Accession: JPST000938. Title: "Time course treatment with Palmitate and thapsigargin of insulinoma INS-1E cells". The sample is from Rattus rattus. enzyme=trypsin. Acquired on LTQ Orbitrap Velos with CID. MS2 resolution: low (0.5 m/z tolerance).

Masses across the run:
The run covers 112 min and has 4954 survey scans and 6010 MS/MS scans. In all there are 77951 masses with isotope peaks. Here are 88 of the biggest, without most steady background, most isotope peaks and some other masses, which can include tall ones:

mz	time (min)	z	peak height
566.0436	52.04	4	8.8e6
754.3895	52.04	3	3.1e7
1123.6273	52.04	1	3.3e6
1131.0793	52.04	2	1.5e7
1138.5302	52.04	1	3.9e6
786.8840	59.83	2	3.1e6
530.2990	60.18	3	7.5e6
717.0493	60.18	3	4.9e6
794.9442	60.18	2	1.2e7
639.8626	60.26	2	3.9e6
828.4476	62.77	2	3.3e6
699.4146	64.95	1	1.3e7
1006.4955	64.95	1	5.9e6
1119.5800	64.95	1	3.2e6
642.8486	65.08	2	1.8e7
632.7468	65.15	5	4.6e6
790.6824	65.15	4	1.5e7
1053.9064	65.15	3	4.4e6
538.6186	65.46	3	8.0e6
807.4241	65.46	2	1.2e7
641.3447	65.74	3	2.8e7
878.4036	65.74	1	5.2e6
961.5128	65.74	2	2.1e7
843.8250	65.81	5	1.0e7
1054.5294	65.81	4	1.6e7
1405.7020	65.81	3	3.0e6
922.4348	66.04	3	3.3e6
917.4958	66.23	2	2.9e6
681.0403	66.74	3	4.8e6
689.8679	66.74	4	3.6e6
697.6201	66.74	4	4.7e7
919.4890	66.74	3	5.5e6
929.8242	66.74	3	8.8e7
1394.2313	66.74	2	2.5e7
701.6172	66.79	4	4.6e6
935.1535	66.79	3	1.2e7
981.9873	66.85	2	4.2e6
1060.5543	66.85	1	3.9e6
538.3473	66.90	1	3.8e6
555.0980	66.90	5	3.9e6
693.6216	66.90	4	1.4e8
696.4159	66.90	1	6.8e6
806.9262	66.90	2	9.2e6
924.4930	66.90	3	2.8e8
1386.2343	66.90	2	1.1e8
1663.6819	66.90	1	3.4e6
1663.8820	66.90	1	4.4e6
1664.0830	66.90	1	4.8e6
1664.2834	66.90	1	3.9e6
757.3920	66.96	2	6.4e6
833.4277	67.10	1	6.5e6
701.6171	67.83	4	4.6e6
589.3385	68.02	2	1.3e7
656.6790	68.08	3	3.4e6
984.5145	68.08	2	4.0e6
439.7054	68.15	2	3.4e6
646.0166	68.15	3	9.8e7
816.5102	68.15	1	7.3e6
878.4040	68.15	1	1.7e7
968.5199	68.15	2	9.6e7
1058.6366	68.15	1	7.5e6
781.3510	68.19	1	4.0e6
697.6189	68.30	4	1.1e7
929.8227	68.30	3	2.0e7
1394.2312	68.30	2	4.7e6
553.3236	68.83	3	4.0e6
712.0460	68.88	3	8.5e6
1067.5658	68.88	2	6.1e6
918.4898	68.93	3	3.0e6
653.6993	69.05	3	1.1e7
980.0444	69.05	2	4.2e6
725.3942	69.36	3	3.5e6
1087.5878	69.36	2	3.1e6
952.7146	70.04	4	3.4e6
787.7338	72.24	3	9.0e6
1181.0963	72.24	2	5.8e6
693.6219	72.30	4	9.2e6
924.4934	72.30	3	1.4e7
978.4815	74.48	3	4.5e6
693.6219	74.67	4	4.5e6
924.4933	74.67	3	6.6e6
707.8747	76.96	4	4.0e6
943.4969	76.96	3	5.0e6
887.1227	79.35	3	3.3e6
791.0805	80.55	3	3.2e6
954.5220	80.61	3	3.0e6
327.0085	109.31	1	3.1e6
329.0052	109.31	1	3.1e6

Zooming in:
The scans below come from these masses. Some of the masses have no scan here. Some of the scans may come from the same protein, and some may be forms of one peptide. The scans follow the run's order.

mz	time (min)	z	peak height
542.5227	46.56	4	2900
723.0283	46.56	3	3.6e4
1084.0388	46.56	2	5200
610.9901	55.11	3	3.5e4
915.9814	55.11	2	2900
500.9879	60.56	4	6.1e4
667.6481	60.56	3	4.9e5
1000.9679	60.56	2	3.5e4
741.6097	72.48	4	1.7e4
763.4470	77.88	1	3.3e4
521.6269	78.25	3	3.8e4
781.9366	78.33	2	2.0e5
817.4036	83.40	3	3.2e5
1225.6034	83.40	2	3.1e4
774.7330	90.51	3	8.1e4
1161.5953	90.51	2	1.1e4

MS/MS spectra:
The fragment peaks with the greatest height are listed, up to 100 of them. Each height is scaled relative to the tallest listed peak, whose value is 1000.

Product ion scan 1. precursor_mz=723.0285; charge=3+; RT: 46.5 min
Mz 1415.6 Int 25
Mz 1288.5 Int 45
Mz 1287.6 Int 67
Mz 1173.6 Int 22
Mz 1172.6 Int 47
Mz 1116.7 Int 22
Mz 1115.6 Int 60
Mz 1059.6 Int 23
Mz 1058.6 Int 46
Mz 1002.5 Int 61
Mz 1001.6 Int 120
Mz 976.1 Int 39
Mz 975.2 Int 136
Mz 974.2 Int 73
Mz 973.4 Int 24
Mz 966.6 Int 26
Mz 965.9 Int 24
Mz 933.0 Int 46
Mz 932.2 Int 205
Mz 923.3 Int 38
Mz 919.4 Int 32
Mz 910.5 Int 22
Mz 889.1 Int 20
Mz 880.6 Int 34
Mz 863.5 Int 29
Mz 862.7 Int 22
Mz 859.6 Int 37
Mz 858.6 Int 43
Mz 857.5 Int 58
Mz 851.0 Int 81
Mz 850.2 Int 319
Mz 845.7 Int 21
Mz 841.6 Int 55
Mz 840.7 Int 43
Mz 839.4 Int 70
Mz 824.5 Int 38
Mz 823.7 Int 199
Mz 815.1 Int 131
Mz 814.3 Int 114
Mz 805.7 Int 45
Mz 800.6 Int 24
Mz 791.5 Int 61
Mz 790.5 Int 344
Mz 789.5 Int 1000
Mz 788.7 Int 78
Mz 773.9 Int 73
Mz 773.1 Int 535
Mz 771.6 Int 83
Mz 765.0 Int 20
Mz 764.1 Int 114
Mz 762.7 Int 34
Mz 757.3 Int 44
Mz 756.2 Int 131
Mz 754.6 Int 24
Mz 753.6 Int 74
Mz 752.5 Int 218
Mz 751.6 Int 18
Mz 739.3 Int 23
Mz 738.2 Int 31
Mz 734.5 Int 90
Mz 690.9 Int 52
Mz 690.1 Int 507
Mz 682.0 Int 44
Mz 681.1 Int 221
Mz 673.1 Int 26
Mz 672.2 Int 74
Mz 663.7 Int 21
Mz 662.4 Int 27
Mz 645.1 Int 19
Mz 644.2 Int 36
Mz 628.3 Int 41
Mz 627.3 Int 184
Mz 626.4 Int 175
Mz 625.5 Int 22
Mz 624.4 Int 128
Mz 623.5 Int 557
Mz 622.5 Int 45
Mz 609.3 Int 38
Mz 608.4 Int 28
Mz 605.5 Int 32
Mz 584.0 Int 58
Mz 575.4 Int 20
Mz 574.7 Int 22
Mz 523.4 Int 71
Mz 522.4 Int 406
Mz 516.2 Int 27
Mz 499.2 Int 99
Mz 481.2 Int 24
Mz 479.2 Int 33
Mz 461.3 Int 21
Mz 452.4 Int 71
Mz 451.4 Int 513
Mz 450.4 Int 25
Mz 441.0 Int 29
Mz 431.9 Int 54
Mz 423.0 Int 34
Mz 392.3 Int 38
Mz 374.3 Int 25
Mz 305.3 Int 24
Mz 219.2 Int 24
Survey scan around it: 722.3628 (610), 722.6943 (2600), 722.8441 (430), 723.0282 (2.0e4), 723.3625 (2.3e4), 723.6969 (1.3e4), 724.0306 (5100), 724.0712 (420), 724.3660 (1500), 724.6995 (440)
First choice: [iTRAQ8plex]-SSFYPDGGGDQETAK[iTRAQ8plex], near certain
Fragment annotation:
m/z 392.3: b1
m/z 451.4: y1
m/z 452.4: y1 iso1
m/z 461.3: b2-H2O
m/z 522.4: y2
m/z 523.4: y2 iso1
m/z 584.0: y9^2
m/z 605.5: y3-H2O
m/z 608.4: b3-H2O
m/z 623.5: y3
m/z 624.4: y3 iso1
m/z 626.4: b3
m/z 681.1: y11-H2O^2
m/z 690.1: y11^2
m/z 734.5: y4-H2O
m/z 752.5: y4
m/z 753.6: y4 iso1
m/z 764.1: b12-H2O^2
m/z 771.6: y12^2
m/z 773.1: b12^2
m/z 789.5: b4
m/z 790.5: b4 iso1
m/z 814.3: b13-H2O^2
m/z 823.7: b13^2
m/z 850.2: b14-H2O^2
m/z 863.5: y5-NH3
m/z 880.6: y5
m/z 1001.6: b6
m/z 1002.5: b6 iso1
m/z 1058.6: b7
m/z 1059.6: b7 iso1
m/z 1115.6: b8
m/z 1116.7: b8 iso1
m/z 1172.6: b9
m/z 1173.6: b9 iso1
m/z 1287.6: b10
m/z 1288.5: b10 iso1

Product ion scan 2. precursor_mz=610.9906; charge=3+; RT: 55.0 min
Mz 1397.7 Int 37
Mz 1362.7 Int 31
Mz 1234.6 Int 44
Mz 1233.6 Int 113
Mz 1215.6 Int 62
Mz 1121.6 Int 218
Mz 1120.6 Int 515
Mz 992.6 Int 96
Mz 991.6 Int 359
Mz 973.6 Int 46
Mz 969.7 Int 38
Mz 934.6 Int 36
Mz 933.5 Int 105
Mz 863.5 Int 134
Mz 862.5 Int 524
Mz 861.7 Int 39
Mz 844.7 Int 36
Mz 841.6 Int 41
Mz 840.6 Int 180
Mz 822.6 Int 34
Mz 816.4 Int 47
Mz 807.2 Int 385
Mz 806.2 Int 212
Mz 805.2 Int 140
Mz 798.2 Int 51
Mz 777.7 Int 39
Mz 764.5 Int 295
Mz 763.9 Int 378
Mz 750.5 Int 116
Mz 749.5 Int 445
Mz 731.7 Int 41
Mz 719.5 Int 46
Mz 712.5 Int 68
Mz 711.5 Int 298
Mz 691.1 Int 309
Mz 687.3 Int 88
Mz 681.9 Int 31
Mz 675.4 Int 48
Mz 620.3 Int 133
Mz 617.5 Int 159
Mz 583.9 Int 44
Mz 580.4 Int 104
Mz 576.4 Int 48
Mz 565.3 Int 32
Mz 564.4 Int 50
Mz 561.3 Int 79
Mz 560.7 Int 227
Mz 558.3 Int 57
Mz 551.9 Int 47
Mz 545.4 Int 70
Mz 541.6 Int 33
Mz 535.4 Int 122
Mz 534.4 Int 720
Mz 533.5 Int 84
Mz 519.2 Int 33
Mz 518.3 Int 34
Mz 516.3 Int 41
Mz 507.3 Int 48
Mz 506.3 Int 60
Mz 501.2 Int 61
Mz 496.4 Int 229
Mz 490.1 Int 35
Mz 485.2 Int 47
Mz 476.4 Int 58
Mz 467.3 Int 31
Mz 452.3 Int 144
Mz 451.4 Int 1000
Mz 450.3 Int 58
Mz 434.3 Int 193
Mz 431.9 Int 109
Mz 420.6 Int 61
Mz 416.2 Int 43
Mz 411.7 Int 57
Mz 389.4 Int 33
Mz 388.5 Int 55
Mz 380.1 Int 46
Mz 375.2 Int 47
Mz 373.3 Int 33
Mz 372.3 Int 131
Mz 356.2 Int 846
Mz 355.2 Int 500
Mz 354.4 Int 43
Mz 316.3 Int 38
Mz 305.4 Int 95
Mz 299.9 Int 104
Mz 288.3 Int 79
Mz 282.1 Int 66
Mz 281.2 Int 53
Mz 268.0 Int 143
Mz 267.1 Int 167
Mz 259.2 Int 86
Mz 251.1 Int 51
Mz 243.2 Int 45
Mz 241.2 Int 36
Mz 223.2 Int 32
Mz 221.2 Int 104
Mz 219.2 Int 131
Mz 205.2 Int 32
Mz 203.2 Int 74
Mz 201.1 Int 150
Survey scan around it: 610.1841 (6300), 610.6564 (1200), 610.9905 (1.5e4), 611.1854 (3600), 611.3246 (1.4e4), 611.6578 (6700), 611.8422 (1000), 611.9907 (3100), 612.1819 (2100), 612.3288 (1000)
First choice: [iTRAQ8plex]-EGEELEELM[Oxidation]K[iTRAQ8plex], near certain
Fragment annotation:
m/z 299.9: y2^2
m/z 356.2: y3^2
m/z 431.9: b5^2
m/z 434.3: b1
m/z 451.4: y1
m/z 452.3: y1 iso1
m/z 496.4: b6^2
m/z 551.9: b7-H2O^2
m/z 560.7: b7^2
m/z 580.4: y2-H2O
m/z 617.5: b8^2
m/z 620.3: b3
m/z 691.1: b9^2
m/z 711.5: y3
m/z 712.5: y3 iso1
m/z 749.5: b4
m/z 750.5: b4 iso1
m/z 822.6: y4-H2O
m/z 840.6: y4
m/z 841.6: y4 iso1
m/z 862.5: b5
m/z 863.5: b5 iso1
m/z 969.7: y5
m/z 991.6: b6
m/z 992.6: b6 iso1
m/z 1120.6: b7
m/z 1121.6: b7 iso1
m/z 1215.6: b8-H2O
m/z 1233.6: b8
m/z 1234.6: b8 iso1
m/z 1362.7: b9-H2O

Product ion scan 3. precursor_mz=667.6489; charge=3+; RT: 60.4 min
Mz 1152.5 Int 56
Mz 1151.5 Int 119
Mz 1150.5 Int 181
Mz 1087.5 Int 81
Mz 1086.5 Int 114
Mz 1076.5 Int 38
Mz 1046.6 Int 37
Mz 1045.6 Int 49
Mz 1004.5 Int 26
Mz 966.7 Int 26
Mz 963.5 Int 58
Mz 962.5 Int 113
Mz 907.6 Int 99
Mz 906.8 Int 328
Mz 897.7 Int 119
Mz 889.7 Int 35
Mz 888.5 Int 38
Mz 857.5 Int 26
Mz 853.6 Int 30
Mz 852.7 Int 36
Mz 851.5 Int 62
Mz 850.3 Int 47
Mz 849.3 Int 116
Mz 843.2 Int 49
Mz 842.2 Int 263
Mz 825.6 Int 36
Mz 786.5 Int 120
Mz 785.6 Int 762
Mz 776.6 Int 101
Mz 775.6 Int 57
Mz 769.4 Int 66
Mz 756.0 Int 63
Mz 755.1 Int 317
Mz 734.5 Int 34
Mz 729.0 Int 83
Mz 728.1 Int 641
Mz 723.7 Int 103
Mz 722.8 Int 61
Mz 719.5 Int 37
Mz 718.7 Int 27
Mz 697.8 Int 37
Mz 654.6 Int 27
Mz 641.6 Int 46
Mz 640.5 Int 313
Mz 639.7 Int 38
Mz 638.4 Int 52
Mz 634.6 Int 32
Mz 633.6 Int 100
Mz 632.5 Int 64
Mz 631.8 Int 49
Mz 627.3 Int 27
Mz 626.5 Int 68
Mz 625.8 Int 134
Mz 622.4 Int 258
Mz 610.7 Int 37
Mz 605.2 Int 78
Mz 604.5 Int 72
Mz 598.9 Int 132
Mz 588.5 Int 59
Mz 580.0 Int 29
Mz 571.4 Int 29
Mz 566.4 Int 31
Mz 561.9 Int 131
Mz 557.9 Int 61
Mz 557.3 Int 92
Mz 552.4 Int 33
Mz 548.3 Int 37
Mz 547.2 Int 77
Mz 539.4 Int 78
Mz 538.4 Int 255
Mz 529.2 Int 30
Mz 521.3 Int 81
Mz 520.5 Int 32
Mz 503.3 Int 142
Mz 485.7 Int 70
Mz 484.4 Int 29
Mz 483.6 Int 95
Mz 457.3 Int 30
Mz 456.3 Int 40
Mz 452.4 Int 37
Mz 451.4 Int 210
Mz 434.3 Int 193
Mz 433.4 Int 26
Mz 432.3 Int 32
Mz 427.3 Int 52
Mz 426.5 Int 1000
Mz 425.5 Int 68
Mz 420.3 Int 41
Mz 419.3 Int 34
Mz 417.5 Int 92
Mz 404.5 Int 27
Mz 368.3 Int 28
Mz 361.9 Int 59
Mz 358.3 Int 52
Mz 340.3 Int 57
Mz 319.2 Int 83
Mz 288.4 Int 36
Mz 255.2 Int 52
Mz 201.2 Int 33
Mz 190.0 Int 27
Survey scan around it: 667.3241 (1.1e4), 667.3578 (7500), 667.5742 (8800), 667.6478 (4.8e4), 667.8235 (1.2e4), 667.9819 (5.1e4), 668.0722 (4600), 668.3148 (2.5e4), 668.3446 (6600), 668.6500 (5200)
First choice: [Acetyl]-M[Oxidation]ELDFGHFDERDK[iTRAQ8plex], near certain
Fragment annotation:
m/z 190.0: b1
m/z 319.2: b2
m/z 426.5: y4^2
m/z 432.3: b3
m/z 434.3: y1-NH3
m/z 451.4: y1
m/z 452.4: y1 iso1
m/z 547.2: b4
m/z 557.3: y6^2
m/z 561.9: y11^3
m/z 566.4: y2
m/z 625.8: y7^2
m/z 640.5: b10^2
m/z 728.1: y9^2
m/z 785.6: y10^2
m/z 842.2: y11^2
m/z 851.5: y4
m/z 897.7: y12-H2O^2
m/z 906.8: y12^2
m/z 1150.5: b9
m/z 1151.5: b9 iso1

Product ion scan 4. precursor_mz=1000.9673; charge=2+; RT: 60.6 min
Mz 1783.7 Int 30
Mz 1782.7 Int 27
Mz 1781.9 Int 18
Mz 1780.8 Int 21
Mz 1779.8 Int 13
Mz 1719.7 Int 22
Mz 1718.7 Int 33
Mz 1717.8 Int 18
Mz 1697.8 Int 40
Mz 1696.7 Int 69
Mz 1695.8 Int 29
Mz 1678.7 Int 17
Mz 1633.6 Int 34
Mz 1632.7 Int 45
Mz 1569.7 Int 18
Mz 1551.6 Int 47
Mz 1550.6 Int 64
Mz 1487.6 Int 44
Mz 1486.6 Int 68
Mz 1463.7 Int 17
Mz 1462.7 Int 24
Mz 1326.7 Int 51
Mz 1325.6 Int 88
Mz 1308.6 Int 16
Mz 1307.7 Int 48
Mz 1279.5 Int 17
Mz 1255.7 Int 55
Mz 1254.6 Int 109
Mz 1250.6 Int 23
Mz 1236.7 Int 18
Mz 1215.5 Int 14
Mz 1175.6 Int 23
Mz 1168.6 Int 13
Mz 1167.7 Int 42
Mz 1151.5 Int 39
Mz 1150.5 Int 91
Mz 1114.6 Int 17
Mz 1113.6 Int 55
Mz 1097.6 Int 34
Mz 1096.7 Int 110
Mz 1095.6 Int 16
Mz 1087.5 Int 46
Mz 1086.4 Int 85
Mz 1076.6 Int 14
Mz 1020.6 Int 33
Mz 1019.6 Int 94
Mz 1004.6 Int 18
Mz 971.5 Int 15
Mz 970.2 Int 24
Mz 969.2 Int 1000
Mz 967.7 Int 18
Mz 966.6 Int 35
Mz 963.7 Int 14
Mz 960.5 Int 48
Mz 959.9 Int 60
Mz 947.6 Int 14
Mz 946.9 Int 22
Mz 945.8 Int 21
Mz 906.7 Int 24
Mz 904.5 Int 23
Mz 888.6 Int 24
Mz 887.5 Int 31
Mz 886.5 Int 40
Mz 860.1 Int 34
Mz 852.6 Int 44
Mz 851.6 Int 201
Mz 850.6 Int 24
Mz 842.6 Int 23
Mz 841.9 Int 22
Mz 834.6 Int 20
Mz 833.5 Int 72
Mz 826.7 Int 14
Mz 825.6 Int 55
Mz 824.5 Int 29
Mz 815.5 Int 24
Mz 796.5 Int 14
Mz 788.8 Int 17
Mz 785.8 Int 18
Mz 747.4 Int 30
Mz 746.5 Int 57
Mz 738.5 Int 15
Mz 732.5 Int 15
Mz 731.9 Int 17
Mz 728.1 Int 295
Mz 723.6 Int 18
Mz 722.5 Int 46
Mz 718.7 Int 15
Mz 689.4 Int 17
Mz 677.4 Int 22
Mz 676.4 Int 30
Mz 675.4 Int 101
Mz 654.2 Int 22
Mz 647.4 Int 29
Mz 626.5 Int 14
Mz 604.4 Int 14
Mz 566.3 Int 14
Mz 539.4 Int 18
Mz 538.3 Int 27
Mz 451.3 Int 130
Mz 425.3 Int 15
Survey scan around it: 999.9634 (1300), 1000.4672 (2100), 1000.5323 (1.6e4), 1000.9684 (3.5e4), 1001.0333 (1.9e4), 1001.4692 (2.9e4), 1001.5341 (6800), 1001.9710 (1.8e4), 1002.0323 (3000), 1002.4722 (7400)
The same neutral mass as scan 3, in a different charge state and at about the same time. Shared peaks include that scan's b9, y1, y4, y9^2 and y11^2.
First choice: [Acetyl]-M[Oxidation]ELDFGHFDERDK[iTRAQ8plex], near certain
Fragment annotation:
m/z 451.3: y1
m/z 722.5: y3
m/z 723.6: y3 iso1
m/z 728.1: y9^2
m/z 833.5: y4-H2O
m/z 834.6: y4-H2O iso1
m/z 841.9: y11^2
m/z 851.6: y4
m/z 852.6: y4 iso1
m/z 966.6: y5
m/z 967.7: y5 iso1
m/z 1096.7: y6-NH3
m/z 1097.6: y6-NH3 iso1
m/z 1113.6: y6
m/z 1114.6: y6 iso1
m/z 1150.5: b9
m/z 1151.5: b9 iso1
m/z 1250.6: y7
m/z 1307.7: y8
m/z 1308.6: y8 iso1
m/z 1550.6: b12
m/z 1551.6: b12 iso1

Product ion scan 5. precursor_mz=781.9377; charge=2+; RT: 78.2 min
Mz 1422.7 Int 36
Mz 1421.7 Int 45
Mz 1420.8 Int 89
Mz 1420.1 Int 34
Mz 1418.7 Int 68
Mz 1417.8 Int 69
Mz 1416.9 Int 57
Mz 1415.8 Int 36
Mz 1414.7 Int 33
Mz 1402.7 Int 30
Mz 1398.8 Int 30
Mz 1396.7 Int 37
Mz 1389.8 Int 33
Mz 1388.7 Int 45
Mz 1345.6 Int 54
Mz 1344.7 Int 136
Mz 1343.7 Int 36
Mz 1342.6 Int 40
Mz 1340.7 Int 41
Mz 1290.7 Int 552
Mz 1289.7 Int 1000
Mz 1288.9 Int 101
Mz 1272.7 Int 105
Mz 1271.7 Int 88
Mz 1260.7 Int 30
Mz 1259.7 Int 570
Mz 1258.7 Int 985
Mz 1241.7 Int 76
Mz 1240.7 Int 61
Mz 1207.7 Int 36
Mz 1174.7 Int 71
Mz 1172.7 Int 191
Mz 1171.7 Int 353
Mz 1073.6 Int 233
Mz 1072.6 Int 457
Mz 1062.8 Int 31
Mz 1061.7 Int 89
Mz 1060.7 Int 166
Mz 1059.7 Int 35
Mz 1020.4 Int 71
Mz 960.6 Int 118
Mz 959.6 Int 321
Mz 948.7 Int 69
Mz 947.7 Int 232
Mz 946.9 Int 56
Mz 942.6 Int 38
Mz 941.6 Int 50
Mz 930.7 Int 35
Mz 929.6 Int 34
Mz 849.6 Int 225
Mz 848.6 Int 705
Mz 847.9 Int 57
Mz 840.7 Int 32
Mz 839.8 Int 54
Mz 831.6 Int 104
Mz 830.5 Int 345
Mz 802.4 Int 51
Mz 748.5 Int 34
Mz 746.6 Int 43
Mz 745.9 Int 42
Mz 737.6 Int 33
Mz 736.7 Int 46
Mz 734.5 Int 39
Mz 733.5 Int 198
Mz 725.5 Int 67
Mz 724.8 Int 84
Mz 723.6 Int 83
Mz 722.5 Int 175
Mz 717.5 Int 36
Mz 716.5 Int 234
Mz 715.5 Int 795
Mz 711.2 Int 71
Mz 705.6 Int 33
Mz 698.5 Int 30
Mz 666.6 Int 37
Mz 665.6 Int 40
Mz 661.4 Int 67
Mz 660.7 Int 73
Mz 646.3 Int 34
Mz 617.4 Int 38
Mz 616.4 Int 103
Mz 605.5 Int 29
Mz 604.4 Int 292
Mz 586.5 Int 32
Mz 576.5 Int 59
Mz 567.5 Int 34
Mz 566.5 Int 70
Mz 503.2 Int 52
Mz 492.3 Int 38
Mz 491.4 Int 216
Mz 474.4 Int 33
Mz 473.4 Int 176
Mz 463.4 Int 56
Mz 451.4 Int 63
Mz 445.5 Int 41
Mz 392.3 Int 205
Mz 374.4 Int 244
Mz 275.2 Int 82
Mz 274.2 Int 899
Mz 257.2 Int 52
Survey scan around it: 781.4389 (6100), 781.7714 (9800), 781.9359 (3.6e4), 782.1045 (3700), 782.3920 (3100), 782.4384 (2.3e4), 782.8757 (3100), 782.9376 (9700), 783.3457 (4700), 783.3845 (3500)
First choice: [iTRAQ8plex]-SVIEDVINDVR, near certain
Fragment annotation:
m/z 274.2: y2
m/z 392.3: b1
m/z 463.4: a2
m/z 473.4: b2-H2O
m/z 491.4: b2
m/z 492.3: b2 iso1
m/z 576.5: a3
m/z 604.4: b3
m/z 605.5: b3 iso1
m/z 616.4: y5
m/z 617.4: y5 iso1
m/z 698.5: y6-NH3
m/z 715.5: y6
m/z 716.5: y6 iso1
m/z 733.5: b4
m/z 734.5: b4 iso1
m/z 830.5: y7
m/z 831.6: y7 iso1
m/z 848.6: b5
m/z 849.6: b5 iso1
m/z 929.6: b6-H2O
m/z 941.6: y8-H2O
m/z 942.6: y8-H2O iso1
m/z 947.7: b6
m/z 948.7: b6 iso1
m/z 959.6: y8
m/z 960.6: y8 iso1
m/z 1060.7: b7
m/z 1061.7: b7 iso1
m/z 1072.6: y9
m/z 1073.6: y9 iso1
m/z 1171.7: y10
m/z 1172.7: y10 iso1
m/z 1174.7: b8
m/z 1271.7: b9-H2O
m/z 1272.7: b9-NH3
m/z 1289.7: b9
m/z 1290.7: b9 iso1

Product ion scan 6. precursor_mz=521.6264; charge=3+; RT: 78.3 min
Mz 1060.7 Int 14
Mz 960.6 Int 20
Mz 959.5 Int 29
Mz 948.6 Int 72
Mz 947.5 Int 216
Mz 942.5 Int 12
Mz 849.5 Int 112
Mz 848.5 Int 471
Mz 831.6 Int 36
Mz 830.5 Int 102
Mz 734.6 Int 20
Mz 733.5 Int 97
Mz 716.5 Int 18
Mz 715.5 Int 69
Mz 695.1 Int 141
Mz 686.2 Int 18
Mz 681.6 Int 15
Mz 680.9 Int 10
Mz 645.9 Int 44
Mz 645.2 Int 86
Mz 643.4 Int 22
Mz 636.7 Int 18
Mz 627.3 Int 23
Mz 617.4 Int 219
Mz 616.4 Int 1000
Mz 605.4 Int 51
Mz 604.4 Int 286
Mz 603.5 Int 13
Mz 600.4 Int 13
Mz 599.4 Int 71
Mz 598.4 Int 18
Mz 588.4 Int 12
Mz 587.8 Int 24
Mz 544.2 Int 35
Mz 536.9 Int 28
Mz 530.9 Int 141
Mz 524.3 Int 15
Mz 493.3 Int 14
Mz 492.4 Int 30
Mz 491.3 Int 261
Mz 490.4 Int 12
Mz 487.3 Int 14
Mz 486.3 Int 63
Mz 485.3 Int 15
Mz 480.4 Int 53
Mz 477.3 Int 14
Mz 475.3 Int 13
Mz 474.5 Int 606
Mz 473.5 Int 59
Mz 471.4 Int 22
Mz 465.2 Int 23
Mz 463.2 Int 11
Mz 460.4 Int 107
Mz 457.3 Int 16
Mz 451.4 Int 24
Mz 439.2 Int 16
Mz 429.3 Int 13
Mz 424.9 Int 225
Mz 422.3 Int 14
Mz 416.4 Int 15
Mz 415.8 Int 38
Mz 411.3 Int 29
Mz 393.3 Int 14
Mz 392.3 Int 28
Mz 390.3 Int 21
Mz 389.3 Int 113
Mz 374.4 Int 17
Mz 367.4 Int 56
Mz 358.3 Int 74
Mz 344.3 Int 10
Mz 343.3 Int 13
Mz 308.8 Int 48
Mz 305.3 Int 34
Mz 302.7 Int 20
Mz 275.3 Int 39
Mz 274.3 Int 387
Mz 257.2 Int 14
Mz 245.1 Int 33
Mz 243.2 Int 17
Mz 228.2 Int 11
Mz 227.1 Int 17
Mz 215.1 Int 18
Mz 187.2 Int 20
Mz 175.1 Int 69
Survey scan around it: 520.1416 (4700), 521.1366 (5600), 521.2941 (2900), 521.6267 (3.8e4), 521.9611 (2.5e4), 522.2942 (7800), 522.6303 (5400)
Same neutral mass as scan 5, in a different charge state and at about the same time. Recurring here: that scan's b3, b4, b5, b6, y2, y5, y7 and y8.
First choice: [iTRAQ8plex]-SVIEDVINDVR, near certain
Fragment annotation:
m/z 175.1: y1
m/z 274.3: y2
m/z 308.8: y5^2
m/z 358.3: y6^2
m/z 389.3: y3
m/z 390.3: y3 iso1
m/z 392.3: b1
m/z 424.9: b5^2
m/z 474.5: b6^2
m/z 480.4: y8^2
m/z 486.3: y4-NH3
m/z 487.3: y4-NH3 iso1
m/z 491.3: b2
m/z 492.4: b2 iso1
m/z 530.9: b7^2
m/z 536.9: y9^2
m/z 587.8: b8^2
m/z 599.4: y5-NH3
m/z 600.4: y5-NH3 iso1
m/z 604.4: b3
m/z 605.4: b3 iso1
m/z 616.4: y5
m/z 617.4: y5 iso1
m/z 645.2: b9^2
m/z 695.1: b10^2
m/z 733.5: b4
m/z 734.6: b4 iso1
m/z 830.5: y7
m/z 831.6: y7 iso1
m/z 848.5: b5
m/z 849.5: b5 iso1
m/z 947.5: b6
m/z 948.6: b6 iso1
m/z 959.5: y8
m/z 960.6: y8 iso1

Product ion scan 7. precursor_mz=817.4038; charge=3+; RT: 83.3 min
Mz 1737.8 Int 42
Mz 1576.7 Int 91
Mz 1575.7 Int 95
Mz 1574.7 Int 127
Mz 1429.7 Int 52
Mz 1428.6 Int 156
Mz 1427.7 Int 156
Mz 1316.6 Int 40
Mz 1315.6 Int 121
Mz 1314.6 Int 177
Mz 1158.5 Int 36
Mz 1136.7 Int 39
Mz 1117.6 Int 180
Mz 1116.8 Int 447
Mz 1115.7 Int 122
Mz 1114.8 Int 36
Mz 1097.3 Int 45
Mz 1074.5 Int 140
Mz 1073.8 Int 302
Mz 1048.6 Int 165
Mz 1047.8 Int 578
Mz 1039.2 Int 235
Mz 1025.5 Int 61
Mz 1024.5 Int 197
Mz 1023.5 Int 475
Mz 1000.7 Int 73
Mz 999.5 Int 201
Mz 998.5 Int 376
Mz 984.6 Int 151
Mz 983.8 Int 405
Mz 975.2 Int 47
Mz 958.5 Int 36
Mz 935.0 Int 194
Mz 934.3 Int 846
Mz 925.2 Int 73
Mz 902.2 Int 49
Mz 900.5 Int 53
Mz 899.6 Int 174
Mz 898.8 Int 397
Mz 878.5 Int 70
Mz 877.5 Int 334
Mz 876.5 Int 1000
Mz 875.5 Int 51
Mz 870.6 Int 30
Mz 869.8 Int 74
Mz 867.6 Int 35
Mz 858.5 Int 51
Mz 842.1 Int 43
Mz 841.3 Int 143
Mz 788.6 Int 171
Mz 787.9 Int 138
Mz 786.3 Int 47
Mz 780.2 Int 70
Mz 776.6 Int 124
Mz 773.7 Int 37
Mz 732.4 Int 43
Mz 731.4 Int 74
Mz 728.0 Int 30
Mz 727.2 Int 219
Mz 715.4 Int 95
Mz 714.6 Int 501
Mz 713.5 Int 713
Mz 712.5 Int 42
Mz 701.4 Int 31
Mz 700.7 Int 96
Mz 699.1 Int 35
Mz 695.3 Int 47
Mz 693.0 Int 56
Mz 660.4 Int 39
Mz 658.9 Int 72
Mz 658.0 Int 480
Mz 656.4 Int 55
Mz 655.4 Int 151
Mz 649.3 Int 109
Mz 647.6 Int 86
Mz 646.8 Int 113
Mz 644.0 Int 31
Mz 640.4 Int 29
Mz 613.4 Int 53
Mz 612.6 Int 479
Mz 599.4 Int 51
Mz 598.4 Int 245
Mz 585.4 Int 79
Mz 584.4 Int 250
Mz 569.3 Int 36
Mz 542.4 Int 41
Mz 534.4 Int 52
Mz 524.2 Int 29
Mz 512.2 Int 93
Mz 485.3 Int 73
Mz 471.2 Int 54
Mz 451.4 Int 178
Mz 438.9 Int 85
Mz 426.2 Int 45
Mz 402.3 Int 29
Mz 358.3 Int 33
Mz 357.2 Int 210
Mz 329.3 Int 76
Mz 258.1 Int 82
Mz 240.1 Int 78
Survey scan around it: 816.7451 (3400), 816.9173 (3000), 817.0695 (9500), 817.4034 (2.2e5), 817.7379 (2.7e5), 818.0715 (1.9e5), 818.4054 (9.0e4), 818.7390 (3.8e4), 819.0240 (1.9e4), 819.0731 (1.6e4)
First choice: [Acetyl]-ASGVQVADEVC[Carbamidomethyl]RIFYDM[Oxidation]K[iTRAQ8plex], near certain
Fragment annotation:
m/z 240.1: b3-H2O
m/z 258.1: b3
m/z 329.3: a4
m/z 357.2: b4
m/z 358.3: b4 iso1
m/z 438.9: y4^2
m/z 451.4: y1
m/z 485.3: b5
m/z 584.4: b6
m/z 585.4: b6 iso1
m/z 598.4: y2
m/z 599.4: y2 iso1
m/z 646.8: y7^2
m/z 655.4: b7
m/z 656.4: b7 iso1
m/z 658.0: b12^2
m/z 695.3: y3-H2O
m/z 713.5: y3
m/z 727.2: y8^2
m/z 776.6: y9^2
m/z 787.9: b14^2
m/z 841.3: y10^2
m/z 858.5: y4-H2O
m/z 876.5: y4
m/z 877.5: y4 iso1
m/z 898.8: y11^2
m/z 934.3: y12^2
m/z 983.8: y13^2
m/z 998.5: b10
m/z 999.5: b10 iso1
m/z 1023.5: y5
m/z 1024.5: y5 iso1
m/z 1047.8: y14^2
m/z 1097.3: y15^2
m/z 1116.8: y16-H2O^2
m/z 1136.7: y6
m/z 1158.5: b11
m/z 1314.6: b12
m/z 1315.6: b12 iso1
m/z 1427.7: b13
m/z 1428.6: b13 iso1
m/z 1574.7: b14
m/z 1575.7: b14 iso1
m/z 1737.8: b15

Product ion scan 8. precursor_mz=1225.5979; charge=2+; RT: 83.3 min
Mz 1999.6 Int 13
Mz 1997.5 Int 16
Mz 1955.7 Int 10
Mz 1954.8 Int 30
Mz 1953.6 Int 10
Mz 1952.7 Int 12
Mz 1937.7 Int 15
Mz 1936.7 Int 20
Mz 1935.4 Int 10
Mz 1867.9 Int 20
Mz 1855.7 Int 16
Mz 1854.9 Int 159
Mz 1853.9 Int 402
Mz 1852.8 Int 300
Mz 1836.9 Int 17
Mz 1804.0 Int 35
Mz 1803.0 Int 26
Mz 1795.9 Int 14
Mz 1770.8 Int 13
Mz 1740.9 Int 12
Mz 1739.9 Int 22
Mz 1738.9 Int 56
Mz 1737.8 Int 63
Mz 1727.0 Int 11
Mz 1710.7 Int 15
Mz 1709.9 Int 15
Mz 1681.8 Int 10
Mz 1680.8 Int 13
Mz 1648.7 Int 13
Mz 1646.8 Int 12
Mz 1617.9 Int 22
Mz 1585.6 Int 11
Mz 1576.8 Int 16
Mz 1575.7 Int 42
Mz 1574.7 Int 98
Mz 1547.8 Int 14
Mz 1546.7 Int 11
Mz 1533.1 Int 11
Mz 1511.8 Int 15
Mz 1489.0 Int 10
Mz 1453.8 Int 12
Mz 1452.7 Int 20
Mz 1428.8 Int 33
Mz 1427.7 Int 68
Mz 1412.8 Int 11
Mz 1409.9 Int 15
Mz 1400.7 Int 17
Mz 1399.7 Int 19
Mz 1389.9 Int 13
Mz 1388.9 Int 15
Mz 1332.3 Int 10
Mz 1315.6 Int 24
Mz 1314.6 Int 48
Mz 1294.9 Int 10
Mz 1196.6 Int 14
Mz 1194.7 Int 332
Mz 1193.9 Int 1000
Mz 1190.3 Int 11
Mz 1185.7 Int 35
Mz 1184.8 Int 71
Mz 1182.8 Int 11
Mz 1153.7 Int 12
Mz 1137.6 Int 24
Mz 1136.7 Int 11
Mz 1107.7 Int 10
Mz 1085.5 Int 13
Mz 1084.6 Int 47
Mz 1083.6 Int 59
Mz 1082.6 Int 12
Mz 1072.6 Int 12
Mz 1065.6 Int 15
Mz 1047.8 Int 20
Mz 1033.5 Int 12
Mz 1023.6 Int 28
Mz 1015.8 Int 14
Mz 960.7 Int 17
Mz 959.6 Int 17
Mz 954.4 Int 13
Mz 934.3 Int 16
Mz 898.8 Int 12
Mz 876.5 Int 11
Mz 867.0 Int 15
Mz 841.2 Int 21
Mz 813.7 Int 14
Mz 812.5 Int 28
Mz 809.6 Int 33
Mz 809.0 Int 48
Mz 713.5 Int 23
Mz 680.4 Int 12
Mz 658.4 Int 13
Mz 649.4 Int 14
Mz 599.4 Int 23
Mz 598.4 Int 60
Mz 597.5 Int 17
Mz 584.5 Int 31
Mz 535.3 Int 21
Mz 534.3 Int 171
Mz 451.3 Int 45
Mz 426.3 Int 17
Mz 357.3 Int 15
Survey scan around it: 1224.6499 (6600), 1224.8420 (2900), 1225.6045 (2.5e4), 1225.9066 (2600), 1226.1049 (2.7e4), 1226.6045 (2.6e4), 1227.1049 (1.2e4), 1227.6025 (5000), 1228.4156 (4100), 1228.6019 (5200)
Same neutral mass as scan 7, at another charge and at about the same time. Shared peaks include that scan's b13, b14, b15, y1, y2, y3, y5 and y10^2.
First choice: [Acetyl]-ASGVQVADEVC[Carbamidomethyl]RIFYDM[Oxidation]K[iTRAQ8plex], near certain
Fragment annotation:
m/z 451.3: y1
m/z 584.5: b6
m/z 598.4: y2
m/z 599.4: y2 iso1
m/z 713.5: y3
m/z 841.2: y10^2
m/z 1023.6: y5
m/z 1314.6: b12
m/z 1315.6: b12 iso1
m/z 1427.7: b13
m/z 1428.8: b13 iso1
m/z 1574.7: b14
m/z 1575.7: b14 iso1
m/z 1737.8: b15
m/z 1738.9: b15 iso1
m/z 1852.8: b16
m/z 1853.9: b16 iso1

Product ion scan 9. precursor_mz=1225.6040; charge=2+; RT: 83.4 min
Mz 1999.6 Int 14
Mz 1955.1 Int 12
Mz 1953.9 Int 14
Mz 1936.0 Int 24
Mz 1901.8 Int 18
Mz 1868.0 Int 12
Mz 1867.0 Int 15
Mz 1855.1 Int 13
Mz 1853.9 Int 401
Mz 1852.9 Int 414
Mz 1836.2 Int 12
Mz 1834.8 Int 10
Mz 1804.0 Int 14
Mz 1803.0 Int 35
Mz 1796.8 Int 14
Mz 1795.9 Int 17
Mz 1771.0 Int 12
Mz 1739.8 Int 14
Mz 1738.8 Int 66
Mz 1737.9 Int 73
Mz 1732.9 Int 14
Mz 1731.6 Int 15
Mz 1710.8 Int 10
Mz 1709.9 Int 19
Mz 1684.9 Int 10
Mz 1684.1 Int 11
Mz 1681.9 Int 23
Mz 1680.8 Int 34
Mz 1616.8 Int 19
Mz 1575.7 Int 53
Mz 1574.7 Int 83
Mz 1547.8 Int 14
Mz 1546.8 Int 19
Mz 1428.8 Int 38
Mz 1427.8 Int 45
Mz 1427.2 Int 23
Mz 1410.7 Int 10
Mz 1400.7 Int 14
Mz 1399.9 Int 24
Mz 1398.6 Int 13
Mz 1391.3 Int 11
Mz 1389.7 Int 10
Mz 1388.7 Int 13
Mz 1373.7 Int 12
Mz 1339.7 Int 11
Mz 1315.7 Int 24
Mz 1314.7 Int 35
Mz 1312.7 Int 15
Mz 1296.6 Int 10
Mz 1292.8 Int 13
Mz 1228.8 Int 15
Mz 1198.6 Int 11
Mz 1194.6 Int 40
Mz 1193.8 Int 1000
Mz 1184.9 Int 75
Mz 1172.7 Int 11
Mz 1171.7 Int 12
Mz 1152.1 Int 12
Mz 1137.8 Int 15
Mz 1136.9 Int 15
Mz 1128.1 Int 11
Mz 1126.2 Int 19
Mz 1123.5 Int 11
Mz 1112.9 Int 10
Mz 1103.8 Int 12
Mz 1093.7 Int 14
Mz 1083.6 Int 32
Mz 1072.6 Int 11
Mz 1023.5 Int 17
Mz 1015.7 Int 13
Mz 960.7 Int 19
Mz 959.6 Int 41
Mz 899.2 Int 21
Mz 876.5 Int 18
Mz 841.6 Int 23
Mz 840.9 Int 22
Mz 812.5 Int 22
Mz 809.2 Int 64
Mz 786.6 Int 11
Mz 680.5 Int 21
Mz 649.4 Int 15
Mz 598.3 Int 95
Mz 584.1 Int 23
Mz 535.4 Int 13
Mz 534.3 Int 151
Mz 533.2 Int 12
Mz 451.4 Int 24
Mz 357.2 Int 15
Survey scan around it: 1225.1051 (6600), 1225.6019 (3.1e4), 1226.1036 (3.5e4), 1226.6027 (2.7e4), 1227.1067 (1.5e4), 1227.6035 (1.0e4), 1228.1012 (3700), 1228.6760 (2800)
Same neutral mass as scan 7, in a different charge state and at about the same time. Recurring here: that scan's b6, b12, b13, b14, b15, y1, y2 and y10^2.
First choice: [Acetyl]-ASGVQVADEVC[Carbamidomethyl]RIFYDM[Oxidation]K[iTRAQ8plex], near certain
Fragment annotation:
m/z 451.4: y1
m/z 584.1: b6
m/z 598.3: y2
m/z 840.9: y10^2
m/z 1314.7: b12
m/z 1315.7: b12 iso1
m/z 1399.9: a13
m/z 1427.8: b13
m/z 1428.8: b13 iso1
m/z 1574.7: b14
m/z 1575.7: b14 iso1
m/z 1680.8: y10
m/z 1681.9: y10 iso1
m/z 1737.9: b15
m/z 1738.8: b15 iso1
m/z 1852.9: b16
m/z 1853.9: b16 iso1

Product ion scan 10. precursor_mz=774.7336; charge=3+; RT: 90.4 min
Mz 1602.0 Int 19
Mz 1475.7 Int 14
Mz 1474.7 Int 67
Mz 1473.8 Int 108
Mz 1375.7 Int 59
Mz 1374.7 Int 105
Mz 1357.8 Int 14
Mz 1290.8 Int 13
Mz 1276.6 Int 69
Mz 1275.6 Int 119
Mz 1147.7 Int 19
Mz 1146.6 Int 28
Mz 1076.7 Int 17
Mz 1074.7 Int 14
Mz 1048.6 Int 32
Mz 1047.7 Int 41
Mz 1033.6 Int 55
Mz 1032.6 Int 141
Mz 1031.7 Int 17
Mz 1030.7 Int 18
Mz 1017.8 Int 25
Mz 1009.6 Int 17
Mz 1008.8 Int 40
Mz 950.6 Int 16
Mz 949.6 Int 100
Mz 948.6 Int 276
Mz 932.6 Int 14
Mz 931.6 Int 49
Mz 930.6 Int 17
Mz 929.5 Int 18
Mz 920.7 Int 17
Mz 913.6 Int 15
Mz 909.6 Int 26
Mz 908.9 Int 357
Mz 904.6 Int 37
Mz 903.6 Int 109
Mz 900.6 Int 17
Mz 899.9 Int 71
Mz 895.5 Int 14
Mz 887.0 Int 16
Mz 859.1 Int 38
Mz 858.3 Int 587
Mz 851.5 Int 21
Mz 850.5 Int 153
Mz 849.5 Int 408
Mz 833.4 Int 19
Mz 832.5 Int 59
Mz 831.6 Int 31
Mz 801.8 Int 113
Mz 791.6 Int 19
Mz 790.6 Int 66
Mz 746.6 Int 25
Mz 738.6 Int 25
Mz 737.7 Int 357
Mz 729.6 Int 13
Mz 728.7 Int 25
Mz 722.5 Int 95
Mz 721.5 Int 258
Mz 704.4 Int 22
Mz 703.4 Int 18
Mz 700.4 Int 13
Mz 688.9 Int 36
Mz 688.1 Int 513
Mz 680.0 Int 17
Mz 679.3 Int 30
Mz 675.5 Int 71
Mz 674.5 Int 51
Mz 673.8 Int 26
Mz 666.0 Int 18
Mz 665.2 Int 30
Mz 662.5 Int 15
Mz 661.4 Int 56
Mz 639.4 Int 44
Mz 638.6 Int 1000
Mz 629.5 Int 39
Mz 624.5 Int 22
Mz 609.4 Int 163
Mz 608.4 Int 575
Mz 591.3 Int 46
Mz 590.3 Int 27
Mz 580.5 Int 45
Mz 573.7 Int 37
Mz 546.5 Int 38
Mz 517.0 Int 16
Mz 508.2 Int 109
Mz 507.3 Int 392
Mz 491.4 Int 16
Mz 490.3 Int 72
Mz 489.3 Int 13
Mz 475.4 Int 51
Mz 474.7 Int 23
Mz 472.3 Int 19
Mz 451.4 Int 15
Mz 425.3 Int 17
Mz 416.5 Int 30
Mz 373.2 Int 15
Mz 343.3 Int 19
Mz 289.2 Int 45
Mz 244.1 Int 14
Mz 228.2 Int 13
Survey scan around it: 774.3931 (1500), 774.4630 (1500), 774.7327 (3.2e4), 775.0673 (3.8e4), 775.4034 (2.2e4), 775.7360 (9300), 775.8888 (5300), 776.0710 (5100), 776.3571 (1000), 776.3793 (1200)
First choice: [iTRAQ8plex]-GLAEDIENEVVQITW[Dioxidation]NR, very likely
Fragment annotation:
m/z 289.2: y2
m/z 474.7: y7^2
m/z 475.4: b2
m/z 490.3: y3-NH3
m/z 491.4: y3-NH3 iso1
m/z 507.3: y3
m/z 508.2: y3 iso1
m/z 546.5: b3
m/z 590.3: y4-H2O
m/z 591.3: y4-NH3
m/z 608.4: y4
m/z 609.4: y4 iso1
m/z 629.5: b9-H2O^2
m/z 638.6: b9^2
m/z 675.5: b4
m/z 688.1: b10^2
m/z 704.4: y5-NH3
m/z 721.5: y5
m/z 722.5: y5 iso1
m/z 737.7: b11^2
m/z 790.6: b5
m/z 791.6: b5 iso1
m/z 801.8: b12^2
m/z 832.5: y6-NH3
m/z 833.4: y6-NH3 iso1
m/z 849.5: y6
m/z 850.5: y6 iso1
m/z 858.3: b13^2
m/z 903.6: b6
m/z 904.6: b6 iso1
m/z 908.9: b14^2
m/z 931.6: y7-NH3
m/z 932.6: y7-NH3 iso1
m/z 948.6: y7
m/z 949.6: y7 iso1
m/z 1017.8: b15^2
m/z 1032.6: b7
m/z 1033.6: b7 iso1
m/z 1047.7: y8
m/z 1048.6: y8 iso1
m/z 1146.6: b8
m/z 1147.7: b8 iso1
m/z 1275.6: b9
m/z 1276.6: b9 iso1
m/z 1290.8: y10
m/z 1374.7: b10
m/z 1375.7: b10 iso1
m/z 1473.8: b11
m/z 1474.7: b11 iso1
m/z 1602.0: b12

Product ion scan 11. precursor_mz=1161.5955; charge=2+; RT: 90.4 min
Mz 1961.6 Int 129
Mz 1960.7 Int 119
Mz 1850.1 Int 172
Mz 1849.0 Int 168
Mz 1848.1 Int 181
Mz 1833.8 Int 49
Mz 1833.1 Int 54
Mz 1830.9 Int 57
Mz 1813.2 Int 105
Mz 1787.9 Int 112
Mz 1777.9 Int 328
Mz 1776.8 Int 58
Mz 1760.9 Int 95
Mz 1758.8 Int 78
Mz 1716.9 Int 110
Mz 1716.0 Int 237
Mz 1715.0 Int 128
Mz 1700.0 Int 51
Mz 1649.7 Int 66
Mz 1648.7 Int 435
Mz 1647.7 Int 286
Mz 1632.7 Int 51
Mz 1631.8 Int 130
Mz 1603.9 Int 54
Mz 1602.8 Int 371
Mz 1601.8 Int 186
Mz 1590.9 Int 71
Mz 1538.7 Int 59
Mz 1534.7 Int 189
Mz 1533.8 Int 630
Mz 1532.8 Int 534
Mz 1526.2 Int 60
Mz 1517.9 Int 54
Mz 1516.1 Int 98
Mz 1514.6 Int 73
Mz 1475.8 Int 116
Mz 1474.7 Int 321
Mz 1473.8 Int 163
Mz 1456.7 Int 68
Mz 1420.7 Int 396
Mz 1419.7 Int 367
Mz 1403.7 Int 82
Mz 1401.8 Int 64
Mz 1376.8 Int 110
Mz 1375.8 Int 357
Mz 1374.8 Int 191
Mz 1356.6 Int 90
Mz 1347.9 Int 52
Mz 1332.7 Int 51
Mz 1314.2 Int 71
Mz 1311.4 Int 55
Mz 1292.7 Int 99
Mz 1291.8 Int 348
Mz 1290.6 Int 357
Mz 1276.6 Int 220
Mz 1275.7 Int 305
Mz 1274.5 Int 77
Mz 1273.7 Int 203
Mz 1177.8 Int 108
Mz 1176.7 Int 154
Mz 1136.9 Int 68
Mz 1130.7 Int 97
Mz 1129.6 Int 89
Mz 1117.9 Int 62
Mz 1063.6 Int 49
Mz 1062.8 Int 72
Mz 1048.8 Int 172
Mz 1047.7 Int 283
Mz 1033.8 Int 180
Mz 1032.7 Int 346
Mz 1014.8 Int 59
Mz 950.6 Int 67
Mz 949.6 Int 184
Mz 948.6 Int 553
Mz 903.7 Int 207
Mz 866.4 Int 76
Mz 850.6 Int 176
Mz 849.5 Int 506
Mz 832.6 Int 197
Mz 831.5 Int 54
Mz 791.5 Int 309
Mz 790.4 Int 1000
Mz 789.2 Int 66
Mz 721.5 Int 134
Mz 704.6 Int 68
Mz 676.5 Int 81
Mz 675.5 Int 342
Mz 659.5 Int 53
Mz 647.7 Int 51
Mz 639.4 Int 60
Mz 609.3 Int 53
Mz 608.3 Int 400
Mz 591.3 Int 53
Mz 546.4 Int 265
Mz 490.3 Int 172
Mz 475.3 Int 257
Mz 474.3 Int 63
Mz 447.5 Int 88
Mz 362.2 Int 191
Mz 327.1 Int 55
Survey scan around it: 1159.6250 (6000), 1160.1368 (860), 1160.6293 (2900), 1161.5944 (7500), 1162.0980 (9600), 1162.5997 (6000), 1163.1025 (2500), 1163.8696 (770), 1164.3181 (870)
Same neutral mass as scan 10, at another charge and at about the same time. Shared peaks include scan 10's b11, b12, y4, y5, y6, y7, y8 and y10.
First choice: [iTRAQ8plex]-GLAEDIENEVVQITW[Dioxidation]NR, very likely
Fragment annotation:
m/z 362.2: b1
m/z 447.5: a2
m/z 475.3: b2
m/z 490.3: y3-NH3
m/z 546.4: b3
m/z 591.3: y4-NH3
m/z 608.3: y4
m/z 609.3: y4 iso1
m/z 675.5: b4
m/z 676.5: b4 iso1
m/z 721.5: y5
m/z 790.4: b5
m/z 791.5: b5 iso1
m/z 831.5: y6-H2O
m/z 849.5: y6
m/z 850.6: y6 iso1
m/z 903.7: b6
m/z 948.6: y7
m/z 949.6: y7 iso1
m/z 1032.7: b7
m/z 1033.8: b7 iso1
m/z 1047.7: y8
m/z 1048.8: y8 iso1
m/z 1129.6: b8-NH3
m/z 1176.7: y9
m/z 1177.8: y9 iso1
m/z 1273.7: y10-NH3
m/z 1274.5: y10-NH3 iso1
m/z 1275.7: b9
m/z 1276.6: b9 iso1
m/z 1290.6: y10
m/z 1291.8: y10 iso1
m/z 1356.6: b10-H2O
m/z 1374.8: b10
m/z 1401.8: y11-H2O
m/z 1419.7: y11
m/z 1420.7: y11 iso1
m/z 1456.7: b11-NH3
m/z 1473.8: b11
m/z 1532.8: y12
m/z 1533.8: y12 iso1
m/z 1601.8: b12
m/z 1647.7: y13
m/z 1715.0: b13
m/z 1758.8: y14-H2O
m/z 1776.8: y14
m/z 1830.9: y15-NH3
m/z 1848.1: y15
m/z 1849.0: y15 iso1

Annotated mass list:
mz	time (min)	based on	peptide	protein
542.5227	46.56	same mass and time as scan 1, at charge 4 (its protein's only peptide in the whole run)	[iTRAQ8plex]-SSFYPDGGGDQETAK[iTRAQ8plex]	Mitochondrial fission regulator (Q7TP73) (rests on one peptide)
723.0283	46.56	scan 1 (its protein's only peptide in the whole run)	[iTRAQ8plex]-SSFYPDGGGDQETAK[iTRAQ8plex]	Mitochondrial fission regulator (Q7TP73) (rests on one peptide)
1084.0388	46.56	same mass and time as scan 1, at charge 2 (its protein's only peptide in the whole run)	[iTRAQ8plex]-SSFYPDGGGDQETAK[iTRAQ8plex]	Mitochondrial fission regulator (Q7TP73) (rests on one peptide)
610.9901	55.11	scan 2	[iTRAQ8plex]-EGEELEELM[Oxidation]K[iTRAQ8plex]	Pls1
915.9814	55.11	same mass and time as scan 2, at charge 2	[iTRAQ8plex]-EGEELEELM[Oxidation]K[iTRAQ8plex]	Pls1
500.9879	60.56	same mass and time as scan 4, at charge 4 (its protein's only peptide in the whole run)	[Acetyl]-M[Oxidation]ELDFGHFDERDK[iTRAQ8plex]	Dcx (rests on one peptide)
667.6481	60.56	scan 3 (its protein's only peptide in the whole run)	[Acetyl]-M[Oxidation]ELDFGHFDERDK[iTRAQ8plex]	Dcx (rests on one peptide)
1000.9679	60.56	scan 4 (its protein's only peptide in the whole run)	[Acetyl]-M[Oxidation]ELDFGHFDERDK[iTRAQ8plex]	Dcx (rests on one peptide)
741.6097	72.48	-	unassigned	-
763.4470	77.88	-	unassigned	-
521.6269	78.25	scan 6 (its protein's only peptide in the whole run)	[iTRAQ8plex]-SVIEDVINDVR	Gtf2a1 (rests on one peptide)
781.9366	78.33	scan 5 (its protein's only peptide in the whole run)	[iTRAQ8plex]-SVIEDVINDVR	Gtf2a1 (rests on one peptide)
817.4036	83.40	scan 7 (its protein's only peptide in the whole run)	[Acetyl]-ASGVQVADEVC[Carbamidomethyl]RIFYDM[Oxidation]K[iTRAQ8plex]	Dstn (rests on one peptide)
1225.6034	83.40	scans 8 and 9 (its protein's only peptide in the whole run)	[Acetyl]-ASGVQVADEVC[Carbamidomethyl]RIFYDM[Oxidation]K[iTRAQ8plex]	Dstn (rests on one peptide)
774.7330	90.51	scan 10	[iTRAQ8plex]-GLAEDIENEVVQITW[Dioxidation]NR	Eftud2
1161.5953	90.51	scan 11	[iTRAQ8plex]-GLAEDIENEVVQITW[Dioxidation]NR	Eftud2